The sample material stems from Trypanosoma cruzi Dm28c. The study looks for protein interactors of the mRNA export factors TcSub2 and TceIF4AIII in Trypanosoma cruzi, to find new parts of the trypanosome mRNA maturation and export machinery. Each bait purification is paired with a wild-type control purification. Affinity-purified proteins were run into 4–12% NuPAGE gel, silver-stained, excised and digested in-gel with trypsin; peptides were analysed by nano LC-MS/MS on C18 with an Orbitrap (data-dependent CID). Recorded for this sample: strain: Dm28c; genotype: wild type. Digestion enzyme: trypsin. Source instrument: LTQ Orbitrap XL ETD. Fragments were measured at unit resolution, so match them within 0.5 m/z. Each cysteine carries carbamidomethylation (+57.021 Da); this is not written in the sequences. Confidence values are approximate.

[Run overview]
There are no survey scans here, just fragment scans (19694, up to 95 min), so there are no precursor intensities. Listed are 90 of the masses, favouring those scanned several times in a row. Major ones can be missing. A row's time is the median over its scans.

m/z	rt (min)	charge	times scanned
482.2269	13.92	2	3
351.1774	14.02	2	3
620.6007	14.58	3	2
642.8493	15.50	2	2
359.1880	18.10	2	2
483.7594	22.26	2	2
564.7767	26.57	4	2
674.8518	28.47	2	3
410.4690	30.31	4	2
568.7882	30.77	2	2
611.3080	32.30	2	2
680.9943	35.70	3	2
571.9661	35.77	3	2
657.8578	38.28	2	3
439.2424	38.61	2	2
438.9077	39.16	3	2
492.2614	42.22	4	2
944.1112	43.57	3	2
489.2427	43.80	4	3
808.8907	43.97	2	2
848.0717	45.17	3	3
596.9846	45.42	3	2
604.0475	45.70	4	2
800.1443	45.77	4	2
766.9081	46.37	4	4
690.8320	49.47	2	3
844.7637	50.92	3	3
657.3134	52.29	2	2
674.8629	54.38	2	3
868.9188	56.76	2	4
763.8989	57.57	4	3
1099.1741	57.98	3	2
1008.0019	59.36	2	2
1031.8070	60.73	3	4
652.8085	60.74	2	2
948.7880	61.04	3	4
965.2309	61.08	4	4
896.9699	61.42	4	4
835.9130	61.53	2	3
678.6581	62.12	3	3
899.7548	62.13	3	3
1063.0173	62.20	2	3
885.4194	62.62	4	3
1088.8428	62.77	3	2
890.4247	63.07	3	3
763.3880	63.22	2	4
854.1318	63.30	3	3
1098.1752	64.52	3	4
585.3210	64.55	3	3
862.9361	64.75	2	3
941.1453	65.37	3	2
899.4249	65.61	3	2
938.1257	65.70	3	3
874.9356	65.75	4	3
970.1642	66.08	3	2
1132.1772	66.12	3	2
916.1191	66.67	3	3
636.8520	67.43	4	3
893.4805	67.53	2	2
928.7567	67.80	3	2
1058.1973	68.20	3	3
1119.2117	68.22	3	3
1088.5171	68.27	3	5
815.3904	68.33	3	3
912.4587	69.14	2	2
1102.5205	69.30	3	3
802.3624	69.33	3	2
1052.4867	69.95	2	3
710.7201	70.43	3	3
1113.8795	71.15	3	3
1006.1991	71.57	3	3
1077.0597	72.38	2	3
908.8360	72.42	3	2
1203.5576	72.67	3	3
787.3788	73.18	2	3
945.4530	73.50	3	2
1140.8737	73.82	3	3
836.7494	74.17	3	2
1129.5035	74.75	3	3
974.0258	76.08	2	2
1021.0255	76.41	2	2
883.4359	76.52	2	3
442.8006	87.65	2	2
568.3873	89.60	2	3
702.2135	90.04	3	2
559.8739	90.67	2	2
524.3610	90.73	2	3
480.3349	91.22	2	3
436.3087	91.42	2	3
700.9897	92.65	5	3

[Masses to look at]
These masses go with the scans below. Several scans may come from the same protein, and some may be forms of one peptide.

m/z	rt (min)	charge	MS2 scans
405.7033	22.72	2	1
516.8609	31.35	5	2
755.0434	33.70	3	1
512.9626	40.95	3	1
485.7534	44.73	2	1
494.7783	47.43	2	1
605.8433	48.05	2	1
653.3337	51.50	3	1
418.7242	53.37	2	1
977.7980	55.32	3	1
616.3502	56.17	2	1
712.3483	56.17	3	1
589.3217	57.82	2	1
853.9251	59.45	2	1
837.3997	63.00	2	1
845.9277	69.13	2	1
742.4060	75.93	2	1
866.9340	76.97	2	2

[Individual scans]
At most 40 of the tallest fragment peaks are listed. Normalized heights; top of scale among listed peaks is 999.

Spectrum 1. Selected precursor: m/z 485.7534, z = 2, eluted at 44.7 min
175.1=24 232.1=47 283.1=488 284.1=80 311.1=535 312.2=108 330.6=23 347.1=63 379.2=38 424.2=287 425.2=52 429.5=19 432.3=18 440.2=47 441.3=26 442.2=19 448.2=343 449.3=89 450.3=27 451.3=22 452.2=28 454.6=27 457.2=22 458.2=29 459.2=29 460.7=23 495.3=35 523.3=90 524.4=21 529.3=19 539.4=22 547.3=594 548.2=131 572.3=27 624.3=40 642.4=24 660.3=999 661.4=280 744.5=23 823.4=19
Plausible peptides:
1. FYIVTDGR - almost certain
Source protein: NAD(P)-dependent steroid dehydrogenase protein (TCDM_09280, V5BEU6)
Assignments:
y1	175.1
y2	232.1
a2	283.1
b2	311.1
y6++	330.6
y3	347.1
b3	424.2
b3 iso1	425.2
y4	448.2
y4 iso1	449.3
a4	495.3
b4	523.3
b4 iso1	524.4
y5-H2O	529.3
y5	547.3
y5 iso1	548.2
b5	624.3
y6-H2O	642.4
y6	660.3
y6 iso1	661.4
y7	823.4

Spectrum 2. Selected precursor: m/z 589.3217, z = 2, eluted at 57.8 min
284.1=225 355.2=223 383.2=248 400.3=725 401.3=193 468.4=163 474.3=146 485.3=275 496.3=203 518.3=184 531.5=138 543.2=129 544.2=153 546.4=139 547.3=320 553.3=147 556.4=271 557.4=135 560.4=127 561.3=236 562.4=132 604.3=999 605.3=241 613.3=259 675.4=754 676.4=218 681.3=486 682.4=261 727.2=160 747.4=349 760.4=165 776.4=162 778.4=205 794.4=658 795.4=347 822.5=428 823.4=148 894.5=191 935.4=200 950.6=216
Plausible peptides:
1. EILFAGFPQR - almost certain
Source protein: Uncharacterized protein (TCDM_05758, V5DEB6)
Assignments:
y3-NH3	383.2
y3	400.3
y3 iso1	401.3
y8++	468.4
b4-H2O	485.3
a5	546.4
y4	547.3
b5-H2O	556.4
y5	604.3
y5 iso1	605.3
b6-H2O	613.3
y6	675.4
y6 iso1	676.4
b7-H2O	760.4
b7	778.4
y7	822.5
y7 iso1	823.4
y8	935.4

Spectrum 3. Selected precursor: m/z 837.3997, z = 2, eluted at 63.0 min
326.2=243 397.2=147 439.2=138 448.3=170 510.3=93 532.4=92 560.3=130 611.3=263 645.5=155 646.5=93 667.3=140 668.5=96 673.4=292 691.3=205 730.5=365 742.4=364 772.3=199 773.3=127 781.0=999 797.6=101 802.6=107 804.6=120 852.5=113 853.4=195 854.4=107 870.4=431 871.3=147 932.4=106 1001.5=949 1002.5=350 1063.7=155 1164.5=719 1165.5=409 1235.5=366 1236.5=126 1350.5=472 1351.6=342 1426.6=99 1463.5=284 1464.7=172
Plausible peptides:
1. LPLDAYMQMYAETK - almost certain
Source protein: NAD(P)-dependent steroid dehydrogenase protein (TCDM_09280, V5BEU6)
Assignments:
b4	439.2
y4	448.3
b5	510.3
y5	611.3
b6	673.4
y6	742.4
y13++	781.0
y7-NH3	853.4
y7-NH3 iso1	854.4
y7	870.4
y7 iso1	871.3
b8	932.4
y8	1001.5
y8 iso1	1002.5
b9	1063.7
y9	1164.5
y9 iso1	1165.5
y10	1235.5
y10 iso1	1236.5
y11	1350.5
y11 iso1	1351.6
b12	1426.6

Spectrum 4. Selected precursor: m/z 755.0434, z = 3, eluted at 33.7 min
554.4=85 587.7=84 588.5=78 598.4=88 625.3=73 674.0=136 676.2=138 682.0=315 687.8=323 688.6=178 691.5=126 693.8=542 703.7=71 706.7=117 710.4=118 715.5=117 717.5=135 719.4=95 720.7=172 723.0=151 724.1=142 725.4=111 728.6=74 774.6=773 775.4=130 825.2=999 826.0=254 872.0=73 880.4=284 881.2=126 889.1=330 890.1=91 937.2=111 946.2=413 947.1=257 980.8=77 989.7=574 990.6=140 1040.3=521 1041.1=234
Plausible peptides:
1. ALTSNQTGGSGDVQEDTTVVKR - almost certain
Source protein: Uncharacterized protein (TCDM_05758, V5DEB6)
Assignments:
b6-NH3	598.4
y12++	674.0
y20+++	693.8
y6	703.7
y13++	717.5
y15++	774.6
y16++	825.2
y17++	889.1
y18++	946.2
y19++	989.7
y20++	1040.3

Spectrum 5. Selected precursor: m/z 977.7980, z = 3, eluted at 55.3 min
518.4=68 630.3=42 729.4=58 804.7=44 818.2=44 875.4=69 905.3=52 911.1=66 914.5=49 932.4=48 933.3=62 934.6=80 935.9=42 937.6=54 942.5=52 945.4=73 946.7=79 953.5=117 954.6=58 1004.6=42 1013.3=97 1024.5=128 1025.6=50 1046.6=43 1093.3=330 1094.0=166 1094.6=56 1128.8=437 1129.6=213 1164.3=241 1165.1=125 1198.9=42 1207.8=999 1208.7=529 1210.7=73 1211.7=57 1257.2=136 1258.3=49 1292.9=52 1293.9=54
Plausible peptides:
1. AEM[Oxidation]AVSAACCDDLLVVSVAPHQVYGPR - almost certain
Source protein: NAD(P)-dependent steroid dehydrogenase protein (TCDM_09280, V5BEU6)
Assignments:
b5	518.4
y15++	818.2
y17++	933.3
b18-H2O++	945.4
y8	953.5
y18++	1013.3
y9	1024.5
y9 iso1	1025.6
y19++	1093.3
y20++	1128.8
y21++ or b11-H2O	1164.3
y22++	1207.8
y11	1210.7
y11 iso1	1211.7
y23++	1257.2

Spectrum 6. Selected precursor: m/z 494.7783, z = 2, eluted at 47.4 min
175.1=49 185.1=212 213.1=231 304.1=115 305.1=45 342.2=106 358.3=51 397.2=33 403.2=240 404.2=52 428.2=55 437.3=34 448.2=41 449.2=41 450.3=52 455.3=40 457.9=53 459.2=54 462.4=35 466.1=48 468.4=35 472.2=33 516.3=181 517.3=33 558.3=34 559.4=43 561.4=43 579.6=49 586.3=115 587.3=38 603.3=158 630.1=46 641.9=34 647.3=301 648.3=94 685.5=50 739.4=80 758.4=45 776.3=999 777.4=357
Plausible peptides:
1. LVEMLVER - almost certain
Source protein: NAD(P)-dependent steroid dehydrogenase protein (TCDM_09280, V5BEU6)
Assignments:
y1	175.1
a2	185.1
b2	213.1
y2	304.1
b3	342.2
y3	403.2
y3 iso1	404.2
b4-H2O	455.3
y4	516.3
y4 iso1	517.3
a5	558.3
b5	586.3
b5 iso1	587.3
y5	647.3
y5 iso1	648.3
b6	685.5
y6-H2O	758.4
y6	776.3
y6 iso1	777.4

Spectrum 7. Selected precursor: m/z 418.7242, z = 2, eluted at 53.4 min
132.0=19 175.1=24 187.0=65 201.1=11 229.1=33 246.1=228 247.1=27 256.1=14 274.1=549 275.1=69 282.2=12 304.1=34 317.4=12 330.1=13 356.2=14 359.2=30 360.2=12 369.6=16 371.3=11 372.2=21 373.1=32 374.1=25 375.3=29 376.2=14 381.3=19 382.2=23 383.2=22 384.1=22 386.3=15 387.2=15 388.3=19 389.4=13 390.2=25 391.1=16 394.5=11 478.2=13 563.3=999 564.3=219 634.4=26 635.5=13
Plausible peptides:
1. SWFGLAR - almost certain
Source protein: NAD(P)-dependent steroid dehydrogenase protein (TCDM_09280, V5BEU6)
Assignments:
y1	175.1
y2-NH3	229.1
a2 or y2	246.1
b2	274.1
y3	359.2
y6++	375.3
y5	563.3
y5 iso1	564.3
a6	634.4

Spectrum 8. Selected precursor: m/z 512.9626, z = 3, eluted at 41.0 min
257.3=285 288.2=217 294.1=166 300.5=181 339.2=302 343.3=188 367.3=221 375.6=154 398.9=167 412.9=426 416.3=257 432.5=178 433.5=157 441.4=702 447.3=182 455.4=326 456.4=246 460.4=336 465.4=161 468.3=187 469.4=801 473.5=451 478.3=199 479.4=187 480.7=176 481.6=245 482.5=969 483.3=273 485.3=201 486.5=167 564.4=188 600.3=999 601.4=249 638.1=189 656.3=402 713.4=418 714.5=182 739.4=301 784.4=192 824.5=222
Plausible peptides:
1. PTKELSPALSPLQR - almost certain
Source protein: NAD(P)-dependent steroid dehydrogenase protein (TCDM_09280, V5BEU6)
Assignments:
y4++	257.3
b8++	412.9
y3	416.3
y8++	441.4
y12+++	447.3
b9-H2O++	460.4
b9++	469.4
y5	600.3
y5 iso1	601.4
b6	656.3
y6	713.4
y6 iso1	714.5
y7	784.4
b8	824.5

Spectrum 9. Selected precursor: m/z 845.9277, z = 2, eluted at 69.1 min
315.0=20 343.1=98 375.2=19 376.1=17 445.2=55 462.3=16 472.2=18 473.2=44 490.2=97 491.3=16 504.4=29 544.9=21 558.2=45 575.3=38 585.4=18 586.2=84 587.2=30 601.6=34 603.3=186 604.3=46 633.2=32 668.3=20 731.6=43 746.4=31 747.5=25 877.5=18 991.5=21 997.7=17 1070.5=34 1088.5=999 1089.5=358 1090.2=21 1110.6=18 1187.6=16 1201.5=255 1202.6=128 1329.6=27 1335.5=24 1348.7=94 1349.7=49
Plausible peptides:
1. DNLFLPNMLEAAGTGK - almost certain
Source protein: NAD(P)-dependent steroid dehydrogenase protein (TCDM_09280, V5BEU6)
Assignments:
b3	343.1
b4-H2O	472.2
b4-NH3	473.2
b4	490.2
b4 iso1	491.3
y6	504.4
y11++	544.9
a5	575.3
b5-NH3	586.2
b5-NH3 iso1	587.2
b5	603.3
b5 iso1	604.3
y7	633.2
y14++	731.6
y8	746.4
y10	991.5
y11-H2O	1070.5
y11	1088.5
y11 iso1	1089.5
b10	1187.6
y12	1201.5
y12 iso1	1202.6
b12	1329.6
y13	1348.7
y13 iso1	1349.7

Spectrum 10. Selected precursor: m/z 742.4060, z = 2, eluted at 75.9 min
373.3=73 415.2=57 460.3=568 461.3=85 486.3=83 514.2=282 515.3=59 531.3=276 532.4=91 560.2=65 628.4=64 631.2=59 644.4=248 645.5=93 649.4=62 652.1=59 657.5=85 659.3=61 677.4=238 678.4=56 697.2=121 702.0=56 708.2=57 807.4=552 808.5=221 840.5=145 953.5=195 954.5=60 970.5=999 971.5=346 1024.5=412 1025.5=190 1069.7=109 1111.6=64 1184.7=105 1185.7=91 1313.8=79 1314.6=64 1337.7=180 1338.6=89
Plausible peptides:
1. GIEDVYYLASLLK - almost certain
Source protein: Uncharacterized protein (TCDM_06198, V5DD63)
Assignments:
y3	373.3
b4	415.2
y4	460.3
y4 iso1	461.3
b5	514.2
b5 iso1	515.3
y5	531.3
y5 iso1	532.4
y6	644.4
y6 iso1	645.5
a6	649.4
y11++	657.5
b6-H2O	659.3
b6	677.4
b6 iso1	678.4
y7	807.4
y7 iso1	808.5
b7	840.5
b8	953.5
b8 iso1	954.5
y8	970.5
y8 iso1	971.5
b9	1024.5
b9 iso1	1025.5
y9	1069.7
b10	1111.6
y10	1184.7
y10 iso1	1185.7
y11	1313.8
y11 iso1	1314.6
b12	1337.7
b12 iso1	1338.6

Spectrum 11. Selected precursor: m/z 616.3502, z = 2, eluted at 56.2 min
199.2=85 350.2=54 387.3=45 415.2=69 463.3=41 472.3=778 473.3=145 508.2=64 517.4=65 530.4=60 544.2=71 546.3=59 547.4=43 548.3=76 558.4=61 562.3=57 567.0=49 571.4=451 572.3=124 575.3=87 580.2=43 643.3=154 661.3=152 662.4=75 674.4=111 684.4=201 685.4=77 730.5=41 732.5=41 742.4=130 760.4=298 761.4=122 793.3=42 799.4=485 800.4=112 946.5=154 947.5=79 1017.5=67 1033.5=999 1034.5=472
Plausible peptides:
1. VVSFDIVPVEK - almost certain
Source protein: NAD(P)-dependent steroid dehydrogenase protein (TCDM_09280, V5BEU6)
Assignments:
b2	199.2
b4-H2O	415.2
y4	472.3
y4 iso1	473.3
y9-H2O++	508.2
y9++	517.4
b5-H2O	530.4
b5	548.3
y10++	567.0
y5	571.4
y5 iso1	572.3
b6-H2O	643.3
b6	661.3
b6 iso1	662.4
y6	684.4
y6 iso1	685.4
b7-H2O	742.4
b7	760.4
b7 iso1	761.4
y7	799.4
y7 iso1	800.4
y8	946.5
y8 iso1	947.5
y9	1033.5
y9 iso1	1034.5

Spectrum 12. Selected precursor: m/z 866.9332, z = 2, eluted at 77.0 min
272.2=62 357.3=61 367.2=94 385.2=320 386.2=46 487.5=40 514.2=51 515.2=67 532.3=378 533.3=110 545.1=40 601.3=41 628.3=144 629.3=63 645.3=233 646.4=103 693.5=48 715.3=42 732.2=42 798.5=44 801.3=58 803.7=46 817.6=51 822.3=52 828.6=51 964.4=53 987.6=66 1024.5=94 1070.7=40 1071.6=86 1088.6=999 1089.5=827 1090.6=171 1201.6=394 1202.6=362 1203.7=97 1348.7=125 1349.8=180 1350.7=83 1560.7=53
Plausible peptides:
1. [Acetyl]-DNLFLPNMLEAAGTGK - less likely
Source protein: NAD(P)-dependent steroid dehydrogenase protein (TCDM_09280, V5BEU6), if the peptide is right
Assignments:
b2	272.2
a3	357.3
b3-H2O	367.2
b3	385.2
b3 iso1	386.2
b4-H2O	514.2
b4-NH3	515.2
b4	532.3
b4 iso1	533.3
y12++	601.3
b5-NH3	628.3
b5-NH3 iso1	629.3
b5	645.3
b5 iso1	646.4
a7	828.6
b8	987.6
y11-NH3	1071.6
y11	1088.6
y11 iso1	1089.5
y12	1201.6
y12 iso1	1202.6
y13	1348.7

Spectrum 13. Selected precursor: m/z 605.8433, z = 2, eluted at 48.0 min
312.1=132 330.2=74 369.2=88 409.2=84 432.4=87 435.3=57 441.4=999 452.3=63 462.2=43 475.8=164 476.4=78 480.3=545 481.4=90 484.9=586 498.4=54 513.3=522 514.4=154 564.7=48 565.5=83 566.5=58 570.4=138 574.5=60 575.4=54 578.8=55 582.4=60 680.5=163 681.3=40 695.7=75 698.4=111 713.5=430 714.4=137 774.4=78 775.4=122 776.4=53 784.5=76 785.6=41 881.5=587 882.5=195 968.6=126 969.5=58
Against scan 8, this peptide measures about 326.19 Da lighter. The peaks in common include scan 8's y6, y7 and y8++. Moved by the same mass: scan 8's b6 to 330.2 (b3 here), b8 to 498.4 (b5 here).
Plausible peptides:
1. ELSPALSPLQR - highly likely
Source protein: NAD(P)-dependent steroid dehydrogenase protein (TCDM_09280, V5BEU6)
Assignments:
b3-H2O	312.1
b3	330.2
b4-H2O	409.2
y8-H2O++	432.4
y8++	441.4
y9-H2O++	475.8
b5-H2O	480.3
b5-H2O iso1	481.4
y9++	484.9
b5	498.4
y4	513.3
y4 iso1	514.4
y5-H2O	582.4
b7-H2O	680.5
b7-H2O iso1	681.3
b7	698.4
y6	713.5
y6 iso1	714.4
y7	784.5
y7 iso1	785.6
y8	881.5
y8 iso1	882.5
y9	968.6
y9 iso1	969.5

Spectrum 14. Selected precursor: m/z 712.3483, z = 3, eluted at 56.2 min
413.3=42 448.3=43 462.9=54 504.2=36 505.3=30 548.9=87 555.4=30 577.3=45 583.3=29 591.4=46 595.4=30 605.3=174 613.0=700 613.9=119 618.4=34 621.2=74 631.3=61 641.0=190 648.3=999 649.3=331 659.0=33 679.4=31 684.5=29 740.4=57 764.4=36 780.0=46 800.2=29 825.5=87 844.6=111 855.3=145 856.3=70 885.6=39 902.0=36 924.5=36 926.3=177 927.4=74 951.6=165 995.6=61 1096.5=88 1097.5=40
Plausible peptides:
1. HPSIQYVVGDIADYEDVSK - almost certain
Source protein: NAD(P)-dependent steroid dehydrogenase protein (TCDM_09280, V5BEU6)
Assignments:
b7++	413.3
y4	448.3
b8++	462.9
b10++	548.9
y5	577.3
b11++	605.3
b12++	641.0
y6	740.4
b14++	780.0
b7	825.5
b15++	844.6
y7	855.3
y7 iso1	856.3
b16++	902.0
b8	924.5
y8	926.3
y8 iso1	927.4
b17++	951.6
b10	1096.5
b10 iso1	1097.5

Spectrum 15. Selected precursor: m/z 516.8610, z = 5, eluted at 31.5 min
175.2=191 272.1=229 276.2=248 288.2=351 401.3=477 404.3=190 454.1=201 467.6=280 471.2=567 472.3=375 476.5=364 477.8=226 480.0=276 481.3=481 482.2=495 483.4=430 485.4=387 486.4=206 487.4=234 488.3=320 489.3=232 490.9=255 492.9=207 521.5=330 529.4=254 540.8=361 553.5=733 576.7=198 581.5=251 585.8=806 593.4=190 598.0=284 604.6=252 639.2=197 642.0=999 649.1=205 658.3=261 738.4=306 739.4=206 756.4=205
Plausible peptides: unassigned

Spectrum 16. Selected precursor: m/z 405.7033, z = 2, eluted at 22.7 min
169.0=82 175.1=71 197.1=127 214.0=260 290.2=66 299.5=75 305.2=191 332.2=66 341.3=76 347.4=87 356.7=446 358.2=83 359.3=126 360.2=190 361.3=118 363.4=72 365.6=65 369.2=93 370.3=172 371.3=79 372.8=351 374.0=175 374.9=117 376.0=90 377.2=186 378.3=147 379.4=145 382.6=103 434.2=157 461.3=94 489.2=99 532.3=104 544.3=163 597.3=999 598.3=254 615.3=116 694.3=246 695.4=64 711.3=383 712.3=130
Plausible peptides:
1. VNYEGTK - almost certain
Source protein: NAD(P)-dependent steroid dehydrogenase protein (TCDM_09280, V5BEU6)
Assignments:
b2-NH3	197.1
b2	214.0
y5-H2O++	290.2
y3	305.2
b3-NH3	360.2
b3	377.2
y4	434.2
b4-NH3	489.2
y5	597.3
y5 iso1	598.3
y6-NH3	694.3
y6-NH3 iso1	695.4
y6	711.3
y6 iso1	712.3

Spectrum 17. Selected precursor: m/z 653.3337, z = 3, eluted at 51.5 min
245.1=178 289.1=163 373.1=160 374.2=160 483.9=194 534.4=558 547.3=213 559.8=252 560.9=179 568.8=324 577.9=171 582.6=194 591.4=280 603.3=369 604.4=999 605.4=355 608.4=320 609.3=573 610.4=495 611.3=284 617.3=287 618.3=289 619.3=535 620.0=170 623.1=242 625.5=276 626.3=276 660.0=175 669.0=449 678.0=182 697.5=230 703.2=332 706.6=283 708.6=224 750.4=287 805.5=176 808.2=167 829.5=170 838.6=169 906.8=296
Plausible peptides:
1. DGPHFPVTDTSTVGSTLVK - highly likely
Source protein: Uncharacterized protein (TCDM_05758, V5DEB6)
Assignments:
b9++	483.9
b10++	534.4
y5	547.3
b11-H2O++	568.8
b11++	577.9
y6	604.4
y6 iso1	605.4
b12-H2O++	619.3
b13-H2O++	669.0
b13++	678.0
b14-H2O++	697.5
y7 or y14++	703.2
b14++	706.6
b18++	906.8

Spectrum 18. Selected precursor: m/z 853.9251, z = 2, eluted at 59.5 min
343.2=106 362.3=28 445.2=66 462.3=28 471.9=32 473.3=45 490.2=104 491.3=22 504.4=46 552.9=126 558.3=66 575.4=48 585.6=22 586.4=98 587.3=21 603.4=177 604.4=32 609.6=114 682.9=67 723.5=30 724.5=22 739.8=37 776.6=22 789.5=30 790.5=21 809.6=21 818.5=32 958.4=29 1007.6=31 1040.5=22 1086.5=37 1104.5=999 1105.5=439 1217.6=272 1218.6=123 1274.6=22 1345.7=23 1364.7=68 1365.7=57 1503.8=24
Against scan 9, this peptide measures about 15.99 Da heavier. The peaks in common include that scan's b3, b4 and b5. Shifted by that mass, divided by the ion's charge: scan 9's b12 to 1345.7, y10 to 1007.6, y11 to 1104.5, y11++ to 552.9, y12 to 1217.6.
Plausible peptides:
1. DNLFLPNM[Oxidation]LEAAGTGK - almost certain
Source protein: NAD(P)-dependent steroid dehydrogenase protein (TCDM_09280, V5BEU6)
Assignments:
b3	343.2
y4	362.3
a4	462.3
b4-NH3	473.3
b4	490.2
b4 iso1	491.3
y11++	552.9
a5	575.4
b5-NH3	586.4
b5-NH3 iso1	587.3
b5	603.4
b5 iso1	604.4
y12++	609.6
y13++	682.9
y10	1007.6
y11-H2O	1086.5
y11	1104.5
y11 iso1	1105.5
y12	1217.6
y12 iso1	1218.6
b11	1274.6
b12	1345.7
y13	1364.7
y13 iso1	1365.7
b14	1503.8

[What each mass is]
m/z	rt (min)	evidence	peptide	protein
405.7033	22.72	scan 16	VNYEGTK	NAD(P)-dependent steroid dehydrogenase protein (V5BEU6)
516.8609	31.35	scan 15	unknown	-
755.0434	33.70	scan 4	ALTSNQTGGSGDVQEDTTVVKR	Uncharacterized protein (V5DEB6)
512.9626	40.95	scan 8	PTKELSPALSPLQR	NAD(P)-dependent steroid dehydrogenase protein (V5BEU6)
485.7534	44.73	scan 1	FYIVTDGR	NAD(P)-dependent steroid dehydrogenase protein (V5BEU6)
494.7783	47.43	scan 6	LVEMLVER	NAD(P)-dependent steroid dehydrogenase protein (V5BEU6)
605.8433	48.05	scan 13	ELSPALSPLQR	NAD(P)-dependent steroid dehydrogenase protein (V5BEU6)
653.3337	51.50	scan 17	DGPHFPVTDTSTVGSTLVK	Uncharacterized protein (V5DEB6)
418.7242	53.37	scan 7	SWFGLAR	NAD(P)-dependent steroid dehydrogenase protein (V5BEU6)
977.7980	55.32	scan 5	AEM[Oxidation]AVSAACCDDLLVVSVAPHQVYGPR	NAD(P)-dependent steroid dehydrogenase protein (V5BEU6)
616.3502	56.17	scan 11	VVSFDIVPVEK	NAD(P)-dependent steroid dehydrogenase protein (V5BEU6)
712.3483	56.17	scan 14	HPSIQYVVGDIADYEDVSK	NAD(P)-dependent steroid dehydrogenase protein (V5BEU6)
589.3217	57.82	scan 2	EILFAGFPQR	Uncharacterized protein (V5DEB6)
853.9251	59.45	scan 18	DNLFLPNM[Oxidation]LEAAGTGK	NAD(P)-dependent steroid dehydrogenase protein (V5BEU6)
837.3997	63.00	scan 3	LPLDAYMQMYAETK	NAD(P)-dependent steroid dehydrogenase protein (V5BEU6)
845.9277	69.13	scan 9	DNLFLPNMLEAAGTGK	NAD(P)-dependent steroid dehydrogenase protein (V5BEU6)
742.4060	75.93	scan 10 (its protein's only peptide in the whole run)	GIEDVYYLASLLK	Uncharacterized protein (V5DD63) (rests on one peptide)
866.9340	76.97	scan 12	[Acetyl]-DNLFLPNMLEAAGTGK (only a guess)	NAD(P)-dependent steroid dehydrogenase protein (V5BEU6), if the peptide is right

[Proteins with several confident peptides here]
- Scans 1, 3, 5, 6, 7, 8, 9, 11, 13, 14, 16 and 18: 11 peptides of NAD(P)-dependent steroid dehydrogenase protein (TCDM_09280, V5BEU6). These scans cover residues 2-15, 42-49, 54-64, 71-89, 116-122, 167-180, 183-225, 265-272 and 386-392 of its 406 residues. Scan 12 may belong here too.
- Scans 2, 4 and 17: 3 peptides of Uncharacterized protein (TCDM_05758, V5DEB6). These scans cover residues 14-23, 173-191 and 263-284 of its 529 residues.